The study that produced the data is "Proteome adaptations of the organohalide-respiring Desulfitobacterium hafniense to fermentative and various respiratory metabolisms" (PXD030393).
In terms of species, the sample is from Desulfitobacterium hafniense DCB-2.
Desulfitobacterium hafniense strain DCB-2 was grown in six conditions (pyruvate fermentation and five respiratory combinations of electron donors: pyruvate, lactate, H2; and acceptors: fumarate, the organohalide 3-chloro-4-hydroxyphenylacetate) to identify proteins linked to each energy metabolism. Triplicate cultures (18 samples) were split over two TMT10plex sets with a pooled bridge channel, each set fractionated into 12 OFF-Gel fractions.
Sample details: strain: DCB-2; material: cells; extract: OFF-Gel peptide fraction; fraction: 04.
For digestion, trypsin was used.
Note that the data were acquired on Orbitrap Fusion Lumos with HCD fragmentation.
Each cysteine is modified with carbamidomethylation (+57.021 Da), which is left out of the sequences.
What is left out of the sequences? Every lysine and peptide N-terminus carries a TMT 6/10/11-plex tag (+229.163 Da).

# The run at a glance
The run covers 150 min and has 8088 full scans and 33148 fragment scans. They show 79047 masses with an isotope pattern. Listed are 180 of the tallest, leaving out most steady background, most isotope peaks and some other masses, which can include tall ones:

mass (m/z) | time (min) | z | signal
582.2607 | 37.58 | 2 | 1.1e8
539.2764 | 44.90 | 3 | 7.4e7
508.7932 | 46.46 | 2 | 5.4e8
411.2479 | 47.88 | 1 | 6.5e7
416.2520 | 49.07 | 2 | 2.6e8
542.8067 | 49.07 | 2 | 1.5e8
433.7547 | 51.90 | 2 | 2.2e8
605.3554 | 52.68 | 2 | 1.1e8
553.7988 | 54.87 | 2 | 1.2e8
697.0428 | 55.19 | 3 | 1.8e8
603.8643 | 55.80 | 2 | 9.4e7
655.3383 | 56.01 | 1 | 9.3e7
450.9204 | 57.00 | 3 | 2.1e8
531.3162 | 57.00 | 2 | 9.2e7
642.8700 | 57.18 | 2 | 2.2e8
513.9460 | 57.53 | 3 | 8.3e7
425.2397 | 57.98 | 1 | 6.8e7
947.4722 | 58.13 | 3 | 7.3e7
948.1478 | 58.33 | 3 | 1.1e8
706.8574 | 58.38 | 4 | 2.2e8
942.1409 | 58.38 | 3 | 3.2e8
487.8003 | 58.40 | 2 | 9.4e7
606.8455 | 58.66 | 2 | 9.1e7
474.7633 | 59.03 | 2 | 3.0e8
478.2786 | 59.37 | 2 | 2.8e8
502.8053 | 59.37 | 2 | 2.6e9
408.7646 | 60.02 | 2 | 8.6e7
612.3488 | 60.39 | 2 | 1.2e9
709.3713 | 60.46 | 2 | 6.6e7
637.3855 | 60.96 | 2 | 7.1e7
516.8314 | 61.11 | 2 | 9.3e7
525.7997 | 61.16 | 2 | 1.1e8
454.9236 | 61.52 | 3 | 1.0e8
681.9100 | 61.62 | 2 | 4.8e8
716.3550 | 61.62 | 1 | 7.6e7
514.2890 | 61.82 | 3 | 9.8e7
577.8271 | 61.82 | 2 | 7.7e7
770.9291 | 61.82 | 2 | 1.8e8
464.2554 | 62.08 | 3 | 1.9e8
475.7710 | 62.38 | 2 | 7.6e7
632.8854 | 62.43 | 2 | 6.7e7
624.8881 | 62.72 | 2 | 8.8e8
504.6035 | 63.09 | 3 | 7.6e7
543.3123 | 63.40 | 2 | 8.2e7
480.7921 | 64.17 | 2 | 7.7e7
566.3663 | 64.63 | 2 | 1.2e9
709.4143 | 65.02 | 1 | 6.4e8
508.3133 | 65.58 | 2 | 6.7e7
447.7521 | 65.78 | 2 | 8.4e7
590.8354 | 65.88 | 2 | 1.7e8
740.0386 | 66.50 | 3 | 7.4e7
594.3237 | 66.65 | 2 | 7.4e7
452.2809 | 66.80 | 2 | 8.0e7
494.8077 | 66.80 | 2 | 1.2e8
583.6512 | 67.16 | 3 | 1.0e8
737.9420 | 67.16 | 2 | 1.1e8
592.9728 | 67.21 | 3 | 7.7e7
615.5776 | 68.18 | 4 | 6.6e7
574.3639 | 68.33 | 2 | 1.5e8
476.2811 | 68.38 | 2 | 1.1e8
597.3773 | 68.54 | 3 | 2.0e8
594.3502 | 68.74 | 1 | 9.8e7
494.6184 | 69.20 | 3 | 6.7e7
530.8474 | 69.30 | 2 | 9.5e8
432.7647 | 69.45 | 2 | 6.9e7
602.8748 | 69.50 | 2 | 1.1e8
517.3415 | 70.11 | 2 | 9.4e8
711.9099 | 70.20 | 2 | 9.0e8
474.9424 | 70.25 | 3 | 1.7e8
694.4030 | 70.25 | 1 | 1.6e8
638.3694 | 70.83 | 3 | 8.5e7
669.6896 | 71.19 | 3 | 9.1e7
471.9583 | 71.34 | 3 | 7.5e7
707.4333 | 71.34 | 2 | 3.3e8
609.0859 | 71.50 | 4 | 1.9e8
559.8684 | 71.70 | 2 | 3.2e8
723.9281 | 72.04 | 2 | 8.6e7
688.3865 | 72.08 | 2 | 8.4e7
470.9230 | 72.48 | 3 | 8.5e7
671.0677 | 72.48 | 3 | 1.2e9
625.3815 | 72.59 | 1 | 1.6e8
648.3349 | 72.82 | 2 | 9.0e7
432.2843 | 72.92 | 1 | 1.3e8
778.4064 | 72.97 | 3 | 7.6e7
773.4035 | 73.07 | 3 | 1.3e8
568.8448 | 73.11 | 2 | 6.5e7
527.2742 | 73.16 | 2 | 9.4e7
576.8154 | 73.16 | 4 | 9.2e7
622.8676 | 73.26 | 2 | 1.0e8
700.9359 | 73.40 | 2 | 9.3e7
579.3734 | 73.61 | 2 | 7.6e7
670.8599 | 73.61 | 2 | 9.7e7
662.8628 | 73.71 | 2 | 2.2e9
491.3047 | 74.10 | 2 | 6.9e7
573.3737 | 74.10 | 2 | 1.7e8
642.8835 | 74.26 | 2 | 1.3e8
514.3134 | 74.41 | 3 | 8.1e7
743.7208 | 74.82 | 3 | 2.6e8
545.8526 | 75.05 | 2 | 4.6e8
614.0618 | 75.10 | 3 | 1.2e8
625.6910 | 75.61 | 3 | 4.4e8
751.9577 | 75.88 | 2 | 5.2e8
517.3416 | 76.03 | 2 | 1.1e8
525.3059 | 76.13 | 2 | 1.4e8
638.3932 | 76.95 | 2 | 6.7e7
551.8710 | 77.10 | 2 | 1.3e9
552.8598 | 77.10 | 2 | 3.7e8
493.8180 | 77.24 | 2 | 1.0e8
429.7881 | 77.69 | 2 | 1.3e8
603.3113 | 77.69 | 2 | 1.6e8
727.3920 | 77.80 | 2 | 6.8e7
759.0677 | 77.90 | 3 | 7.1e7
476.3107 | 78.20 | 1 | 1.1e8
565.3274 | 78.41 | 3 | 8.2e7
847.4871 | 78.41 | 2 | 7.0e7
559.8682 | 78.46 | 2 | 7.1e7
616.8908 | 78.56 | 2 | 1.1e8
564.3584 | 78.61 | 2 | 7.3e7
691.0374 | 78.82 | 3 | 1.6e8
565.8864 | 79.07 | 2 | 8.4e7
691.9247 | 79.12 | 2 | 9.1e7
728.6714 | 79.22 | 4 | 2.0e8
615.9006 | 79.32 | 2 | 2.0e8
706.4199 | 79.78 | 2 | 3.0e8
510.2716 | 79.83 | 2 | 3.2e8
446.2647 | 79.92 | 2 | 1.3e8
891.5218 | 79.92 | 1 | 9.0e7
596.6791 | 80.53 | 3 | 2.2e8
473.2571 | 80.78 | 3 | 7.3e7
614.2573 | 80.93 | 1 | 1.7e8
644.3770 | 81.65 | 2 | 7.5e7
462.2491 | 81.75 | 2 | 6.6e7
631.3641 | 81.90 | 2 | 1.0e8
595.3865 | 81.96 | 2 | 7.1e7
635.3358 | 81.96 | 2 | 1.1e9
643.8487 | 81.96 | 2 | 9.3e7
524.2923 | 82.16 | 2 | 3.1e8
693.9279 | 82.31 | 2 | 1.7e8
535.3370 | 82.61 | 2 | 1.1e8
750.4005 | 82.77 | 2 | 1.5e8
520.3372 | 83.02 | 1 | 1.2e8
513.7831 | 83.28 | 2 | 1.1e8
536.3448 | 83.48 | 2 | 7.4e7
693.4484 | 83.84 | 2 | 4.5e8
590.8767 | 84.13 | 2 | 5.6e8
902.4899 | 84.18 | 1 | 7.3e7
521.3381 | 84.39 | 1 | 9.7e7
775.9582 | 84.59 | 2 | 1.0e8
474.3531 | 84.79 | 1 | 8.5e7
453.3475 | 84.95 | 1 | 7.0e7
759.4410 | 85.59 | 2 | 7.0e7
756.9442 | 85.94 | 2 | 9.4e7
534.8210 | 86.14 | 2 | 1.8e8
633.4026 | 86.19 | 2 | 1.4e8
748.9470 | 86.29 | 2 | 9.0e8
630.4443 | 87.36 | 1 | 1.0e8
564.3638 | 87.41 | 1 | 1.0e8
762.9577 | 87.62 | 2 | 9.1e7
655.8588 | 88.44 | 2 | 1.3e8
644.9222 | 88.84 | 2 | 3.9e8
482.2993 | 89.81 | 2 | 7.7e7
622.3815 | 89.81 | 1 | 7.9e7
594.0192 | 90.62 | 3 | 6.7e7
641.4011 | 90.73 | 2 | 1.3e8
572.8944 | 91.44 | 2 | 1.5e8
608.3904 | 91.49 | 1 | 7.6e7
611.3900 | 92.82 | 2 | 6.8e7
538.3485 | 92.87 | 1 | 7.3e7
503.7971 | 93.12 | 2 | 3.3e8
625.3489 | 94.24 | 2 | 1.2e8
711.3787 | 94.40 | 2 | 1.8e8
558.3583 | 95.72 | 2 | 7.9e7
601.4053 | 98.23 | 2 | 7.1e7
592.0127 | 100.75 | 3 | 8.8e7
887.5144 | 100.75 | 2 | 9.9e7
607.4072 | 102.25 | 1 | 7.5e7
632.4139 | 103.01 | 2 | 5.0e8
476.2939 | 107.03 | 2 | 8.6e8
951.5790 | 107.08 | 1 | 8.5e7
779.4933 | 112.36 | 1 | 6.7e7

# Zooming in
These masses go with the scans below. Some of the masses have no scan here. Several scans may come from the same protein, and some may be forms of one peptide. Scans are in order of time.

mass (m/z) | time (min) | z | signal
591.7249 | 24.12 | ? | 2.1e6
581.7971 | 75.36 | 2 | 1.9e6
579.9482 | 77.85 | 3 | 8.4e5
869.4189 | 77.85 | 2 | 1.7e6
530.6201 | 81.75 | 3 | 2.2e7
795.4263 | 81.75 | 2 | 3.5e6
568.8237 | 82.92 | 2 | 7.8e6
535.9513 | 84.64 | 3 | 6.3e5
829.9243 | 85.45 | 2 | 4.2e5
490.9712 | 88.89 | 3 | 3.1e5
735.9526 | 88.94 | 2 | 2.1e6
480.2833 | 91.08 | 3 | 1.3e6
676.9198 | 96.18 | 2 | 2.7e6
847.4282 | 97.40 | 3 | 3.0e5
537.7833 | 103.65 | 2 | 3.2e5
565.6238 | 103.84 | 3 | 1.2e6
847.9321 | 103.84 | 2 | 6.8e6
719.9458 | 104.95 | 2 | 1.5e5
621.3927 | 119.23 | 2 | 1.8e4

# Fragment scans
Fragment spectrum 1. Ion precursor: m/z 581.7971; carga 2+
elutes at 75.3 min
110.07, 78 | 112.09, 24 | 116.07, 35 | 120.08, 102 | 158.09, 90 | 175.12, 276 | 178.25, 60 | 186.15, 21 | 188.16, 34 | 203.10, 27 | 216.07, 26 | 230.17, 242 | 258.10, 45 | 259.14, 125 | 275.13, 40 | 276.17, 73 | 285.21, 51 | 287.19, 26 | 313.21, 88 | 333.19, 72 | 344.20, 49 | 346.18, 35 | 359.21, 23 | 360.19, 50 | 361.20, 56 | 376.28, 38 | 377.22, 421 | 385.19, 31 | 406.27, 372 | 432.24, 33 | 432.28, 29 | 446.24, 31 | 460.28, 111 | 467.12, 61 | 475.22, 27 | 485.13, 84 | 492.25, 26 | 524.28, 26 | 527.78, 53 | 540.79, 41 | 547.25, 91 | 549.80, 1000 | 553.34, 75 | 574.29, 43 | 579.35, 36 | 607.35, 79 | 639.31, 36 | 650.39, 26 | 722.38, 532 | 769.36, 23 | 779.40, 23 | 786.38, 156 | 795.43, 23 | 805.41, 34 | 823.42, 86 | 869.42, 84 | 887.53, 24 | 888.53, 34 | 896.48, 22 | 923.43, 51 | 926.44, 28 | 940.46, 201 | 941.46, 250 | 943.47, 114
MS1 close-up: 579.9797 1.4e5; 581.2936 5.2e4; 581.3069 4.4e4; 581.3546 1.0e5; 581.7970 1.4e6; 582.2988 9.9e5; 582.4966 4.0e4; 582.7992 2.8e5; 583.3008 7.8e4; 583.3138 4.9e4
Likeliest peptide: M(ox)FFDTTR (prob. 99%)
From: Tryptophanase (tnaA, Q24Q61)
Fragment matches:
ion	m/z
y1	175.12
y2	276.17
y3	377.22
y4	492.25
y5	639.31
b2	524.28
b4	786.38
y1-NH3	158.09
y2-NH3	259.14
y3-H2O	359.21
y3-NH3	360.19
y4-NH3	475.22
y6-NH3	769.36
y6-NH3^2	385.19
b2-CH4SO	460.28
b3-CH4SO	607.35
b4-CH4SO	722.38
b5-CH4SO	823.42
b5-H2O	869.42
precursor-CH4SO^2	549.80
imm(R-NH3)	112.09
imm(F)	120.08
whole tag	230.17

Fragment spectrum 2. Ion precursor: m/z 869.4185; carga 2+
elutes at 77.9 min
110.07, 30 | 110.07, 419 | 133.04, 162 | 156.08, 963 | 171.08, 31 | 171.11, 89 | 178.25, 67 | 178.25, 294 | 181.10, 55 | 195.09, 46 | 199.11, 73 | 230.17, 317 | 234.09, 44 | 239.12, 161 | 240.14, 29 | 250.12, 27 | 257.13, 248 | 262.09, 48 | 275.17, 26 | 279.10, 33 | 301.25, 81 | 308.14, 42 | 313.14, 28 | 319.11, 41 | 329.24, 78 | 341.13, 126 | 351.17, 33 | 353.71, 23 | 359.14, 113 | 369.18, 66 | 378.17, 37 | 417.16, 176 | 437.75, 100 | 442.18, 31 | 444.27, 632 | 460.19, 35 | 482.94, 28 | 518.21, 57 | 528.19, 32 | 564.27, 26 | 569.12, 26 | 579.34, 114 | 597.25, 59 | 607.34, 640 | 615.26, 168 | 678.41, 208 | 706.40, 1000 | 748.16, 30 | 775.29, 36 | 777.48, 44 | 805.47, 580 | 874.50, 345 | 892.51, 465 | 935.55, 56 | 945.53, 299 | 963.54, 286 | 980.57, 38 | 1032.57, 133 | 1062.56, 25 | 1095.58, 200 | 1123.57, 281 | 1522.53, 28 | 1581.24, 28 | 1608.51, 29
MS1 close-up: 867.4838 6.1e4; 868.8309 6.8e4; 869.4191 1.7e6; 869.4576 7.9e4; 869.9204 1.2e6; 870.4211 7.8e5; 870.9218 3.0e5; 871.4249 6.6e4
Likeliest peptide: VDYVVSACPTCTH (prob. 99%)
From: 4Fe-4S ferredoxin-type domain-containing protein (Dhaf_3083, B8G045)
Fragment matches:
ion	m/z
y1	156.08
y2	257.13
y3	417.16
y4	518.21
y5	615.26
y6	775.29
b1	329.24
b2	444.27
b3	607.34
b4	706.40
b5	805.47
b6	892.51
b7	963.54
b8	1123.57
y2-H2O	239.12
y5-H2O	597.25
b6-H2O	874.50
b7-H2O	945.53
a1	301.25
a3	579.34
a4	678.41
a5	777.48
a7	935.55
a8	1095.58
PT-CO internal	171.11
PT-H2O internal	181.10
PT internal	199.11
TC-CO internal	234.09
TC internal	262.09
DY internal	279.10
SAC internal	319.11
CPT-H2O internal	341.13
CPT internal	359.14
DYV internal	378.17
PTCT internal	460.19
imm(H)	110.07
imm(C(cam))	133.04
whole tag	230.17

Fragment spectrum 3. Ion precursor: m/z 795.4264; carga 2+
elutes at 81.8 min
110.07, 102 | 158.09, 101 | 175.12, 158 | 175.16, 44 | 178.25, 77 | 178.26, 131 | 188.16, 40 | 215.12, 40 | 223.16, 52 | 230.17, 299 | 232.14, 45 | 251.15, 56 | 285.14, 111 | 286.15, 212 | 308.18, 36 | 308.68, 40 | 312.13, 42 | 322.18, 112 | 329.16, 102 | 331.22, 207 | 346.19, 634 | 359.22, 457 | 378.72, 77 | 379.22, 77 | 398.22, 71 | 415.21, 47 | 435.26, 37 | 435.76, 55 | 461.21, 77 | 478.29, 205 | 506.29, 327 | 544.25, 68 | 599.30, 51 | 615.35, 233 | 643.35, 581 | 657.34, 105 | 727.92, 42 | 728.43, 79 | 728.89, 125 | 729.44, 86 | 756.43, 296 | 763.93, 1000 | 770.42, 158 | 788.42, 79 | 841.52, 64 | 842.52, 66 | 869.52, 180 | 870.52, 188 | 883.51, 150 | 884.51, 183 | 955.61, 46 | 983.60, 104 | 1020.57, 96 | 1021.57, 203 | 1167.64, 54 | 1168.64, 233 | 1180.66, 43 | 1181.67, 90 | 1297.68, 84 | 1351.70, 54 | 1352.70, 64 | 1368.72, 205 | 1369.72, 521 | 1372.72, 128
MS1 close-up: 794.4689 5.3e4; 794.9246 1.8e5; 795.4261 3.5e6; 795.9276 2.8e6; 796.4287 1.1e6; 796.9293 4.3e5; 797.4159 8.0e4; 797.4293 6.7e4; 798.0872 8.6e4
Likeliest peptide: EFHIILM(ox)DNGR (prob. 99%)
From: 4Fe-4S ferredoxin-type domain-containing protein (Dhaf_3083, B8G045)
Fragment matches:
ion	m/z
y1	175.12
y2	232.14
y3	346.19
y4	461.21
b1	359.22
b2	506.29
b3	643.35
b4	756.43
b5	869.52
b5^2	435.26
y1-NH3	158.09
y2-NH3	215.12
y3-NH3	329.16
y5-CH4SO	544.25
y6-CH4SO	657.34
y7-CH4SO	770.42
y8-CH4SO	883.51
y9-CH4SO	1020.57
y10-CH4SO	1167.64
b8-CH4SO	1180.66
a1	331.22
a2	478.29
a3	615.35
a4	728.43
a5	841.52
FHI internal	398.22
imm(H)	110.07
whole tag	230.17
a5 iso1	842.52
b5 iso1	870.52

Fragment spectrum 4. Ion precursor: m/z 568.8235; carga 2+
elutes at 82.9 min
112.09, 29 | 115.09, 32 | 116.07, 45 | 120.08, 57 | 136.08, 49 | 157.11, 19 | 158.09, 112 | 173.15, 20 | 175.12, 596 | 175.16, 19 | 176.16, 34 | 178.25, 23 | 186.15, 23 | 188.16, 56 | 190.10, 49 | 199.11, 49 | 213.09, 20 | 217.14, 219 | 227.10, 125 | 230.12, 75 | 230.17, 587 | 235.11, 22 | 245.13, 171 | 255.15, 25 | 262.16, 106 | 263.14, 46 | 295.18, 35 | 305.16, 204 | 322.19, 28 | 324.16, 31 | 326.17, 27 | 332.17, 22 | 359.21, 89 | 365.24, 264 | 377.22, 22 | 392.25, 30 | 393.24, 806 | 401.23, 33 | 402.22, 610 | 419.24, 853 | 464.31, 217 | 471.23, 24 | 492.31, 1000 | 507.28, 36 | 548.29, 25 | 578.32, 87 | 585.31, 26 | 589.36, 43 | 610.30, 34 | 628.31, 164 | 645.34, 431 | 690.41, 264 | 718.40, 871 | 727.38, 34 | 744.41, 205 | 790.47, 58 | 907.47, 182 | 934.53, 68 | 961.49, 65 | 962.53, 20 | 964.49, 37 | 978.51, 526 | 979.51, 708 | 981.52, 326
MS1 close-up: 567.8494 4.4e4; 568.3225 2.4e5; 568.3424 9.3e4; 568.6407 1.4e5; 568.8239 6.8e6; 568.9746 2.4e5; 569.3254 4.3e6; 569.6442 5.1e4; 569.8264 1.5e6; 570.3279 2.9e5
Likeliest peptide: YVPEPFR (prob. 99%)
From: Tryptophanase (tnaA, Q24Q61)
Fragment matches:
ion	m/z
y1	175.12
y2	322.19
y3	419.24
y4	548.29
y5	645.34
y6	744.41
b1	393.24
b2	492.31
b3	589.36
b4	718.40
b6	962.53
y1-H2O	157.11
y1-NH3	158.09
y2-NH3	305.16
y3-H2O	401.23
y3-NH3	402.22
y5-NH3	628.31
y6-NH3	727.38
a1	365.24
a2	464.31
a4	690.41
a6	934.53
PE-CO internal	199.11
PF-CO internal	217.14
PE internal	227.10
PF internal	245.13
PEP internal	324.16
VPE internal	326.17
PEPF internal	471.23
imm(R-NH3)	112.09
imm(F)	120.08
imm(Y)	136.08
whole tag	230.17

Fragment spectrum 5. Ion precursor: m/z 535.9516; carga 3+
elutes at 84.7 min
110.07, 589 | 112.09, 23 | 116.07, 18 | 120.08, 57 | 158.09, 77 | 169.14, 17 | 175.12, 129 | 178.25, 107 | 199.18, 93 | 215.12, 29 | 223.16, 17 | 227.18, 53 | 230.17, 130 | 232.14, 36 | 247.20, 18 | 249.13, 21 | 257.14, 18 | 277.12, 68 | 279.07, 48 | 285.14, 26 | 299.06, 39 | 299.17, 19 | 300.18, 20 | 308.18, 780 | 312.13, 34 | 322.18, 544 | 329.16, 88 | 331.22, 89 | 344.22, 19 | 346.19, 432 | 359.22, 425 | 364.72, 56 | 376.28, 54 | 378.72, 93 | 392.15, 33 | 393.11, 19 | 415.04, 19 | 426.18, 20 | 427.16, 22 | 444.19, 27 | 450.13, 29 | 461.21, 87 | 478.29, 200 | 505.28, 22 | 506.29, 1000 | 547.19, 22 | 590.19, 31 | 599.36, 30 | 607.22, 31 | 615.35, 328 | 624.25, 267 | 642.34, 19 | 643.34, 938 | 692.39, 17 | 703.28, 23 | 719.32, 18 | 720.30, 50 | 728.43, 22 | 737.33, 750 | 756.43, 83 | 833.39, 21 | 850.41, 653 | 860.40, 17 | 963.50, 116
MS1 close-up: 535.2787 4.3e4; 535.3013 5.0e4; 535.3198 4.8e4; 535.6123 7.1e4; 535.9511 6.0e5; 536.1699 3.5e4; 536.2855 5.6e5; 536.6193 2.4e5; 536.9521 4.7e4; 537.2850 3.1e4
Compared with scan 3, this peptide measures about 15.99 Da heavier. The peaks in common include that scan's b1, b2, b3, b4, y1, y2, y3 and y4.
Likeliest peptide: EFHIILM(diox)DNGR (prob. 90%)
From: 4Fe-4S ferredoxin-type domain-containing protein (Dhaf_3083, B8G045)
Fragment matches:
ion	m/z
y1	175.12
y2	232.14
y3	346.19
y4	461.21
y5	624.25
y6	737.33
y7	850.41
y8	963.50
b1	359.22
b2	506.29
b3	643.34
b3^2	322.18
b4	756.43
b4^2	378.72
y1-NH3	158.09
y2-NH3	215.12
y3-NH3	329.16
y4-NH3	444.19
y5-NH3	607.22
y6-H2O	719.32
y6-NH3	720.30
y7-NH3	833.39
a1	331.22
a2	478.29
a3	615.35
a4	728.43
II-CO internal	199.18
II internal	227.18
LM(diox)-CO internal	249.13
FH-CO internal	257.14
LM(diox) internal	277.12
M(diox)D internal	279.07
FH internal	285.14
LM(diox)D internal	392.15
M(diox)DN internal	393.11
M(diox)DNG internal	450.13
imm(H)	110.07
imm(R-NH3)	112.09
imm(F)	120.08
whole tag	230.17

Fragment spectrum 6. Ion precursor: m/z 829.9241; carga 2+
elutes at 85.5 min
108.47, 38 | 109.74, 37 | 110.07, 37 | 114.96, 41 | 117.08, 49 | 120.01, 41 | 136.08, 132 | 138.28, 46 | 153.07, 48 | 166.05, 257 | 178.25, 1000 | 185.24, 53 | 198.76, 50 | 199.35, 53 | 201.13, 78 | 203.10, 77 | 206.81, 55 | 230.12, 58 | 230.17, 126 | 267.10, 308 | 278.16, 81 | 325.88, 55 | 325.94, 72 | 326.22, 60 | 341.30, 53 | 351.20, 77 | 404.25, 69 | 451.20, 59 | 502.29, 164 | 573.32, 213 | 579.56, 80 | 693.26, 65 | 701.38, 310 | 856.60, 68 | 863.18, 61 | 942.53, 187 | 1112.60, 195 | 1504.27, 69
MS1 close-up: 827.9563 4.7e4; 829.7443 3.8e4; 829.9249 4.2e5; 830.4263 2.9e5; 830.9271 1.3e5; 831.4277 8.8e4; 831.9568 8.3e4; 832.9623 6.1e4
Likeliest peptide: NGTAQQLTSYVTM(ox) (prob. 99%)
From: 4Fe-4S ferredoxin-type domain-containing protein (Dhaf_3083, B8G045)
Fragment matches:
ion	m/z
y1	166.05
y2	267.10
b3	502.29
b4	573.32
b5	701.38
b7	942.53
y2-CH4SO	203.10
b9-H2O	1112.60
GTA internal	230.12
imm(Y)	136.08
whole tag	230.17

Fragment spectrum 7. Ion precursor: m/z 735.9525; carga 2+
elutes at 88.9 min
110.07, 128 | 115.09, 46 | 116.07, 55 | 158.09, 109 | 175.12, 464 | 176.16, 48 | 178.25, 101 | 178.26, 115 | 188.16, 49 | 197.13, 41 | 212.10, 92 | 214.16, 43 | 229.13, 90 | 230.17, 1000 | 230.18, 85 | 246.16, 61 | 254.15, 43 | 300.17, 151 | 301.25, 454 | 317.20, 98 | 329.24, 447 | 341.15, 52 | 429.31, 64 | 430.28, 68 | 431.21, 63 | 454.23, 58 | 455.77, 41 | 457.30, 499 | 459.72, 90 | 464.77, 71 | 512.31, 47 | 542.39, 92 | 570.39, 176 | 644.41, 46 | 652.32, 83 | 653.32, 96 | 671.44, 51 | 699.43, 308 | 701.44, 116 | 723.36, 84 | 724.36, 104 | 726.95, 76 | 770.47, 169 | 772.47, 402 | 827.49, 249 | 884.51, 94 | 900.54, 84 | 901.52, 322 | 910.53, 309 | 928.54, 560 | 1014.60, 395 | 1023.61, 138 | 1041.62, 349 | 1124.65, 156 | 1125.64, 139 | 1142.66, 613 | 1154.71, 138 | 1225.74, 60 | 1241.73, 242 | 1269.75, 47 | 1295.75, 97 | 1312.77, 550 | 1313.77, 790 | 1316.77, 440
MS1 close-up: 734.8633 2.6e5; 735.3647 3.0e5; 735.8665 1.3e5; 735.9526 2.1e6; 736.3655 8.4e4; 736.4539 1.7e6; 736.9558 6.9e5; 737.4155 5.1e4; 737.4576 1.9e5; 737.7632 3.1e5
Likeliest peptide: VQIEAGTIIAAR (prob. 99%)
From: Phosphate propanoyltransferase (Dhaf_4034, B8FT28)
Fragment matches:
ion	m/z
y1	175.12
y2	246.16
y3	317.20
y4	430.28
y6	644.41
y7	701.44
y8	772.47
y9	901.52
y10	1014.60
y11	1142.66
b1	329.24
b2	457.30
b3	570.39
b4	699.43
b5	770.47
b6	827.49
b7	928.54
b8	1041.62
b9	1154.71
b10	1225.74
y1-NH3	158.09
y2-NH3	229.13
y3-NH3	300.17
y11-H2O	1124.65
y11-NH3	1125.64
b7-H2O	910.53
b8-H2O	1023.61
a1	301.25
a2	429.31
a3	542.39
a4	671.44
a7	900.54
precursor-H2O^2	726.95
whole tag	230.17

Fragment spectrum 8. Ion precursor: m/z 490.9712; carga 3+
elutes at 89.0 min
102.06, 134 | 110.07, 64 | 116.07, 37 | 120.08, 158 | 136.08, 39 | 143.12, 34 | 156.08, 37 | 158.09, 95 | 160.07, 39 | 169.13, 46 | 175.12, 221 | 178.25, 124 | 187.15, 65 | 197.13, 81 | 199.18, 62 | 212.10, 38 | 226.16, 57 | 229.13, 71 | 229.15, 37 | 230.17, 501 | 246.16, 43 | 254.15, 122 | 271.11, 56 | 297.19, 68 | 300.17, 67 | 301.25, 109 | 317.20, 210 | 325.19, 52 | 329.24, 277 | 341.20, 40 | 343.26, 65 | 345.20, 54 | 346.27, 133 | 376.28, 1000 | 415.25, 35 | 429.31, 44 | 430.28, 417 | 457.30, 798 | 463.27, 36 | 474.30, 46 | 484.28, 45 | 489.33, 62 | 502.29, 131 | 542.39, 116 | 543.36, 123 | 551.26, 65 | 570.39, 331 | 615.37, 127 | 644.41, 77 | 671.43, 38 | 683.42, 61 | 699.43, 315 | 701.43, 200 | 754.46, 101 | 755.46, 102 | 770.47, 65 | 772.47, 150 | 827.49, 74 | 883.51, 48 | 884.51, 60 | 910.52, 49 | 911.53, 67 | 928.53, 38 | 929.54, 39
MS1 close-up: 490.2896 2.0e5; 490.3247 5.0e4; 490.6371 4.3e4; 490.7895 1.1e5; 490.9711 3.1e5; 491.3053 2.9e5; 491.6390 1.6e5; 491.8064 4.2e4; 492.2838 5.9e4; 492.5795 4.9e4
Same neutral mass as scan 7, at another charge and at about the same time. Recurring here: that scan's b7, y1, y2, y3, y4, y6, y7 and y8.
Likeliest peptide: VQIEAGTIIAAR (prob. 99%)
From: Phosphate propanoyltransferase (Dhaf_4034, B8FT28)
Fragment matches:
ion	m/z
y1	175.12
y2	246.16
y3	317.20
y4	430.28
y5	543.36
y6	644.41
y7	701.43
y8	772.47
b1	329.24
b2	457.30
b3	570.39
b4	699.43
b5	770.47
b6	827.49
b7	928.53
y1-NH3	158.09
y2-NH3	229.13
y3-NH3	300.17
y7-H2O	683.42
y8-H2O	754.46
y9-H2O	883.51
b7-H2O	910.52
a1	301.25
a2	429.31
a3	542.39
a4	671.43
imm(E)	102.06
whole tag	230.17
b7 iso1	929.54

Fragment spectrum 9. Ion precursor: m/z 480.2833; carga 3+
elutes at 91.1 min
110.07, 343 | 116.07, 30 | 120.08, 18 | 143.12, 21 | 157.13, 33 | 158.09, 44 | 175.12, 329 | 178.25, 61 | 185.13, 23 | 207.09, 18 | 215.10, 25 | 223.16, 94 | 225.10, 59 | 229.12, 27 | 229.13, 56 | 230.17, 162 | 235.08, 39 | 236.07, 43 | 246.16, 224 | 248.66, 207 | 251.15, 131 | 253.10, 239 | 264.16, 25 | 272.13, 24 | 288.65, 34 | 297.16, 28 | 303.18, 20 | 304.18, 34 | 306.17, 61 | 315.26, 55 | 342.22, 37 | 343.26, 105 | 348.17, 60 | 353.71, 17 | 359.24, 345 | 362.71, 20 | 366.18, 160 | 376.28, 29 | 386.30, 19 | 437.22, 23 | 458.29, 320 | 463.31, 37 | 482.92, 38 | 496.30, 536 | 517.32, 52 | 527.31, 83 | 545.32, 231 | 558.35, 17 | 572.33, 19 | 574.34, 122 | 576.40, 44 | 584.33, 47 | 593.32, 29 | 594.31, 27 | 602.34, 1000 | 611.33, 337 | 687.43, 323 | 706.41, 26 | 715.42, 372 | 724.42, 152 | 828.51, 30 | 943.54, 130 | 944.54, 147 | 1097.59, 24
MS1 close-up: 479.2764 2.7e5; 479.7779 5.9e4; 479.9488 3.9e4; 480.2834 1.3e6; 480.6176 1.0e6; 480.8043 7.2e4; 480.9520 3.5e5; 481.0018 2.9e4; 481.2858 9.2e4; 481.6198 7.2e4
Likeliest peptide: LDSGLLDHLAR (prob. 99%)
From: Transcriptional regulator, AraC family (Dhaf_3983, B8FSY0)
Fragment matches:
ion	m/z
y1	175.12
y2	246.16
y3	359.24
y4	496.30
y4^2	248.66
y5	611.33
y5^2	306.17
y6	724.42
y6^2	362.71
b1	343.26
b2	458.29
b3	545.32
b4	602.34
b5	715.42
b6	828.51
b7	943.54
y1-NH3	158.09
y2-NH3	229.13
y3-NH3	342.22
y5-H2O	593.32
y5-NH3	594.31
y5-H2O^2	297.16
y6-H2O	706.41
y6-H2O^2	353.71
b3-H2O	527.31
b4-H2O	584.33
a1	315.26
a3	517.32
a4	574.34
a5	687.43
LA-CO internal	157.13
LA internal	185.13
HL-CO internal	223.16
DH-CO internal	225.10
LD internal	229.12
HL internal	251.15
DH internal	253.10
LDH internal	366.18
DHLA internal	437.22
imm(H)	110.07
whole tag	230.17
b7 iso1	944.54

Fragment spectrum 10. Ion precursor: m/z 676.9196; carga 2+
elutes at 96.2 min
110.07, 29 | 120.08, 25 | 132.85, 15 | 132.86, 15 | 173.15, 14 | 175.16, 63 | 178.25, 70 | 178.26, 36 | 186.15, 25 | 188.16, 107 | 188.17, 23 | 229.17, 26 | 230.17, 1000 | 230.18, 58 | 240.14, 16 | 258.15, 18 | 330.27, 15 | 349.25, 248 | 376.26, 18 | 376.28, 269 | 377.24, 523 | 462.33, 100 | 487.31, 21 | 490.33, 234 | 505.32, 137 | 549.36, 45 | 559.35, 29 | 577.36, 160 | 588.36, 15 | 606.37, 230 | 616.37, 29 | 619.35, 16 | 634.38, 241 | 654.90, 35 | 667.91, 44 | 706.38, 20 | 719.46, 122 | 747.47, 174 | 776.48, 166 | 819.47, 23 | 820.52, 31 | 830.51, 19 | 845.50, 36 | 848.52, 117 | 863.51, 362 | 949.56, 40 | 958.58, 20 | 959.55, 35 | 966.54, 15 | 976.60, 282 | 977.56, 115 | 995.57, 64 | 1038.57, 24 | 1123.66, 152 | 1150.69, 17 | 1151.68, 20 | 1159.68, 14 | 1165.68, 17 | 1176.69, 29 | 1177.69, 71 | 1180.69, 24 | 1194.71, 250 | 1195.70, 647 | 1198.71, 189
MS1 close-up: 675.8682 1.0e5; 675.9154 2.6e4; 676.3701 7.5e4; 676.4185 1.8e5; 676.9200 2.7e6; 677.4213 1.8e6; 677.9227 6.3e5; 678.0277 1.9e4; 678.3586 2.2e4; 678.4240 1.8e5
Likeliest peptide: FLSGLTEK (prob. 99%)
From: 4Fe-4S ferredoxin-type domain-containing protein (Dhaf_3083, B8G045)
Fragment matches:
ion	m/z
y1	376.28
y2	505.32
y3	606.37
y5	776.48
y6	863.51
y7	976.60
b1	377.24
b2	490.33
b3	577.36
b4	634.38
b5	747.47
b6	848.52
b7	977.56
y2-H2O	487.31
y3-H2O	588.36
y6-H2O	845.50
y7-H2O	958.58
b3-H2O	559.35
b4-H2O	616.37
b6-H2O	830.51
b7-H2O	959.55
a1	349.25
a2	462.33
a3	549.36
a6	820.52
a7	949.56
precursor-H2O^2	667.91
LSG-H2O internal	240.14
LSG internal	258.15
imm(F)	120.08
whole tag	230.17

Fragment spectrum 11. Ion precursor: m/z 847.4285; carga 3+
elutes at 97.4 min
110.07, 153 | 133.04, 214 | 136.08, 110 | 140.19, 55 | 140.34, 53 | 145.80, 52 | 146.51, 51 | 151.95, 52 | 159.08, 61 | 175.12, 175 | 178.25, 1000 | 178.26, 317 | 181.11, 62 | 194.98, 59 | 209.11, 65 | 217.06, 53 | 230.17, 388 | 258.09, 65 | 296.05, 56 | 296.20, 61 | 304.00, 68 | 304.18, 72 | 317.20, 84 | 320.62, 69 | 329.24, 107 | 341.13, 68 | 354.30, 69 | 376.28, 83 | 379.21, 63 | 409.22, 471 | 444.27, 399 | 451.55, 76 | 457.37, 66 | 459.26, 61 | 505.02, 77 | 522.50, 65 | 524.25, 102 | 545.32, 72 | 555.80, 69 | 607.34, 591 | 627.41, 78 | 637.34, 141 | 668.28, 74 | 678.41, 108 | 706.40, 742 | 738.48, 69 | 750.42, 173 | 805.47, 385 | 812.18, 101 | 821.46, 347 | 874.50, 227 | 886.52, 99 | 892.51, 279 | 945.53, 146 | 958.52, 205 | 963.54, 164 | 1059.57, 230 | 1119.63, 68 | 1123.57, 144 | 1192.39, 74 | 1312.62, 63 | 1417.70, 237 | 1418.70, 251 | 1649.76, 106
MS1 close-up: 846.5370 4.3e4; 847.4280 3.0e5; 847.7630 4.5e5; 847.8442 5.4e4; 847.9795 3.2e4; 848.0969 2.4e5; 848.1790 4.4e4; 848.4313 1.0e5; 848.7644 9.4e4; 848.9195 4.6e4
Against scan 2, the neutral mass is about 802.44 Da heavier. Recurring here: scan 2's b1, b2, b3, b4, b5, b6, b7 and b8. Shifted by that mass: that scan's y1 to 958.52 (y8 here), y2 to 1059.57 (y9 here), y5 to 1417.70 (y12 here).
Likeliest peptide: VDYVVSACPTCTHALIDSFR (prob. 99%)
From: 4Fe-4S ferredoxin-type domain-containing protein (Dhaf_3083, B8G045)
Fragment matches:
ion	m/z
y1	175.12
y3	409.22
y4	524.25
y5	637.34
y6	750.42
y7	821.46
y8	958.52
y9	1059.57
y12	1417.70
b1	329.24
b2	444.27
b3	607.34
b4	706.40
b5	805.47
b6	892.51
b7	963.54
b8	1123.57
y2-H2O	304.18
b6-H2O	874.50
b7-H2O	945.53
a4	678.41
SA internal	159.08
HA-CO internal	181.11
HA internal	209.11
CP internal	258.09
PTCTHA internal	668.28
imm(H)	110.07
imm(C(cam))	133.04
imm(Y)	136.08
whole tag	230.17
y12 iso1	1418.70

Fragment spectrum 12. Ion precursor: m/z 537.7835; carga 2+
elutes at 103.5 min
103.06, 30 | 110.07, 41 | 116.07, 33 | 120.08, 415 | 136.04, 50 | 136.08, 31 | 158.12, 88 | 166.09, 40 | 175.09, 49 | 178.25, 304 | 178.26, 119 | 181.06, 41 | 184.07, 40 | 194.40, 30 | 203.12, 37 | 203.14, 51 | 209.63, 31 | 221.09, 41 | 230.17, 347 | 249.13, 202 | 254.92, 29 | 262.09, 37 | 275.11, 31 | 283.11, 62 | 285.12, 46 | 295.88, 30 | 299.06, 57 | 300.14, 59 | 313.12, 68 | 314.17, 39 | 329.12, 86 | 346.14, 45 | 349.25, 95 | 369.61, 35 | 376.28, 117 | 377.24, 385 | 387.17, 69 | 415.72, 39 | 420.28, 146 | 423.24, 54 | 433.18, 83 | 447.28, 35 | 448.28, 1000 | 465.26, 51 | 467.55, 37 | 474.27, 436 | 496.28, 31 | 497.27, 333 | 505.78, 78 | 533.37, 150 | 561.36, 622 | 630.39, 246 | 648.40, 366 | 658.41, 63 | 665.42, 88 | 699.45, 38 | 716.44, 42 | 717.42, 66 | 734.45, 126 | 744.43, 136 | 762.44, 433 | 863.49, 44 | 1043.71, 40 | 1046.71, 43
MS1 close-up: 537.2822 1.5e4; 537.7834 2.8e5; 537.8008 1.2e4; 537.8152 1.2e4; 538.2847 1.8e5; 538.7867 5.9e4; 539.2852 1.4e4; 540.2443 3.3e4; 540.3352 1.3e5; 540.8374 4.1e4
Likeliest peptide: FAISNM(ox)F (prob. 99%)
From: Tryptophanase (tnaA, Q24Q61)
Fragment matches:
ion	m/z
y1	166.09
y2	313.12
b1	377.24
b2	448.28
b3	561.36
b4	648.40
b5	762.44
y2-CH4SO	249.13
b4-H2O	630.39
b5-H2O	744.43
a1	349.25
a2	420.28
a3	533.37
a5	734.45
precursor-CH4SO^2	505.78
NM(ox) internal	262.09
imm(F)	120.08
whole tag	230.17

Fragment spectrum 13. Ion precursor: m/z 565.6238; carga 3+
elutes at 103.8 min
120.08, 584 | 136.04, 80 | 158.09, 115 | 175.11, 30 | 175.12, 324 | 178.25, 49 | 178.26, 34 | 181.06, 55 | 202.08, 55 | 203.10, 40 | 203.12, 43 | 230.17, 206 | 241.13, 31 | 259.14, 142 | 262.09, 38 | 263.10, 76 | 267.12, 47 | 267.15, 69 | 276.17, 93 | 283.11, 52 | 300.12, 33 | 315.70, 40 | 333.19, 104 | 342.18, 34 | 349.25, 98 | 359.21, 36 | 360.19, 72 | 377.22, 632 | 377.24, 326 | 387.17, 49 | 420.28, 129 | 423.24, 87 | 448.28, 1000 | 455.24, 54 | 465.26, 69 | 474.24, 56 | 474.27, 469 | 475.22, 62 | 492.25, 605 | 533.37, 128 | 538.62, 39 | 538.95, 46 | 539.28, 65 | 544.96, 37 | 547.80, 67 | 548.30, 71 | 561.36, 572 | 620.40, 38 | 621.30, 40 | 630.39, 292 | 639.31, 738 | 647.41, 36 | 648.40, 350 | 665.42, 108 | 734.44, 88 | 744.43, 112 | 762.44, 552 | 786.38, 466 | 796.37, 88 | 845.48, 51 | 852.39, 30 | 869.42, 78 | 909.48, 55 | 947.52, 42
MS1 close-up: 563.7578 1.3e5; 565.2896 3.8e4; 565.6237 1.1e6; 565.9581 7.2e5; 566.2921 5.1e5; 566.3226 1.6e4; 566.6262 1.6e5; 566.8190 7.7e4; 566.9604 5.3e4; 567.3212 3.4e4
Compared with scan 1, the neutral mass is about 532.27 Da heavier. The peaks in common include that scan's y1, y2, y3, y4 and y5.
Likeliest peptide: FAISNM(ox)FFDTTR (prob. 99%)
From: Tryptophanase (tnaA, Q24Q61)
Fragment matches:
ion	m/z
y1	175.12
y2	276.17
y3	377.22
y4	492.25
y5	639.31
y6	786.38
b1	377.24
b2	448.28
b3	561.36
b4	648.40
b5	762.44
b6	909.48
y1-NH3	158.09
y2-NH3	259.14
y3-H2O	359.21
y3-NH3	360.19
y4-H2O	474.24
y4-NH3	475.22
y5-H2O	621.30
y7-CH4SO	869.42
b4-H2O	630.39
b5-H2O	744.43
b6-CH4SO	845.48
a1	349.25
a2	420.28
a3	533.37
a4	620.40
a5	734.44
TT-CO internal	175.11
SN internal	202.08
TT internal	203.10
NM(ox) internal	262.09
FD internal	263.10
imm(F)	120.08
whole tag	230.17

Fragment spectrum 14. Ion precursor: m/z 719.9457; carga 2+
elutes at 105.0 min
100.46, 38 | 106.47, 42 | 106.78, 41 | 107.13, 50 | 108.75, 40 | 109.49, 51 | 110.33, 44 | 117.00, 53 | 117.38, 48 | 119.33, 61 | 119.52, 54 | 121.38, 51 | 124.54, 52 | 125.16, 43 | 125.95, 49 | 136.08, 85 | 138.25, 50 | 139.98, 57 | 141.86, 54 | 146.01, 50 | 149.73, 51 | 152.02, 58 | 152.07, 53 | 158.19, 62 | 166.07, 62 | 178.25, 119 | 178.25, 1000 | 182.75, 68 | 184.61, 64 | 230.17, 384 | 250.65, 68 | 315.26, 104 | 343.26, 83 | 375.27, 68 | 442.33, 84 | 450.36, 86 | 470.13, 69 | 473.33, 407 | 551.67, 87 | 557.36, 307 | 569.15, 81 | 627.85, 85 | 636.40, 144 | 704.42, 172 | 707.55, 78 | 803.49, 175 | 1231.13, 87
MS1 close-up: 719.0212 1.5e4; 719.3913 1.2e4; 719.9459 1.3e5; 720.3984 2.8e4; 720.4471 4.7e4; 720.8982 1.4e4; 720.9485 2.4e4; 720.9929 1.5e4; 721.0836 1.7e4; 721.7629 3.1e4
Likeliest peptide: LVDFVYPK (prob. 99%)
From: 4Fe-4S ferredoxin-type domain-containing protein (Dhaf_3083, B8G045)
Fragment matches:
ion	m/z
y2	473.33
y3	636.40
b1	343.26
b2	442.33
b3	557.36
b4	704.42
b5	803.49
a1	315.26
imm(Y)	136.08
whole tag	230.17

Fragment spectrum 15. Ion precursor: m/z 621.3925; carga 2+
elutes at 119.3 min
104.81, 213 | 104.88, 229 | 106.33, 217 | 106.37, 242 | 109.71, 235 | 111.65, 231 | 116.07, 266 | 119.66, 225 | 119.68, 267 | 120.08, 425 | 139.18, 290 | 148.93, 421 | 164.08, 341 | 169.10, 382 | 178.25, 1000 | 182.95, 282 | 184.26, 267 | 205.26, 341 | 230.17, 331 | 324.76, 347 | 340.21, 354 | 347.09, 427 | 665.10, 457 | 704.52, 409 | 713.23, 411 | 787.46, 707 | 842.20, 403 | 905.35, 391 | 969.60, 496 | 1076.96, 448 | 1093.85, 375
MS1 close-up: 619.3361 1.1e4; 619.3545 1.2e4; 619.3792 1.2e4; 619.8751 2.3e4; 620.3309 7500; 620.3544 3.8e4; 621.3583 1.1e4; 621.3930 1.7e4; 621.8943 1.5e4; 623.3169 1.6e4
Likeliest peptide: unassigned

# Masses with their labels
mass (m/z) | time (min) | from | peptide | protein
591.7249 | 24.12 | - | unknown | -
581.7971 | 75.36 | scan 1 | M(ox)FFDTTR | tnaA
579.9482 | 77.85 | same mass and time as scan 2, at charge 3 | VDYVVSACPTCTH | 4Fe-4S ferredoxin-type domain-containing protein (B8G045)
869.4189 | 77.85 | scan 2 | VDYVVSACPTCTH | 4Fe-4S ferredoxin-type domain-containing protein (B8G045)
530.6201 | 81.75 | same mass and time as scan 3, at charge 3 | EFHIILM(ox)DNGR | 4Fe-4S ferredoxin-type domain-containing protein (B8G045)
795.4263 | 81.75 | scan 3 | EFHIILM(ox)DNGR | 4Fe-4S ferredoxin-type domain-containing protein (B8G045)
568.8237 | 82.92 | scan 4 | YVPEPFR | tnaA
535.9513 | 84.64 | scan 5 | EFHIILM(diox)DNGR | 4Fe-4S ferredoxin-type domain-containing protein (B8G045)
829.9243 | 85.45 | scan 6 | NGTAQQLTSYVTM(ox) | 4Fe-4S ferredoxin-type domain-containing protein (B8G045)
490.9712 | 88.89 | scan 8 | VQIEAGTIIAAR | Phosphate propanoyltransferase (B8FT28)
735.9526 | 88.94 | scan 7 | VQIEAGTIIAAR | Phosphate propanoyltransferase (B8FT28)
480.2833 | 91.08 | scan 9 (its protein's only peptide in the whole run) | LDSGLLDHLAR | Transcriptional regulator, AraC family (B8FSY0) (rests on one peptide)
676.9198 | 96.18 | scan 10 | FLSGLTEK | 4Fe-4S ferredoxin-type domain-containing protein (B8G045)
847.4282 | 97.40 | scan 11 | VDYVVSACPTCTHALIDSFR | 4Fe-4S ferredoxin-type domain-containing protein (B8G045)
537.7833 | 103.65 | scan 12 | FAISNM(ox)F | tnaA
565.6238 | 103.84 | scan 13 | FAISNM(ox)FFDTTR | tnaA
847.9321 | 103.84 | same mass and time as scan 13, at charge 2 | FAISNM(ox)FFDTTR | tnaA
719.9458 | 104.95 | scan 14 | LVDFVYPK | 4Fe-4S ferredoxin-type domain-containing protein (B8G045)
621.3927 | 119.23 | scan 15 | unknown | -

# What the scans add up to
- Scans 1, 4, 12 and 13: 4 peptides of Tryptophanase (tnaA, Q24Q61). These scans cover residues 10-16 and 123-134 of its 467 residues.
- Scans 2, 3, 5, 6, 10, 11 and 14: 6 peptides of 4Fe-4S ferredoxin-type domain-containing protein (Dhaf_3083, B8G045). These scans cover residues 256-268, 286-296, 438-445, 481-488 and 542-561 of its 717 residues.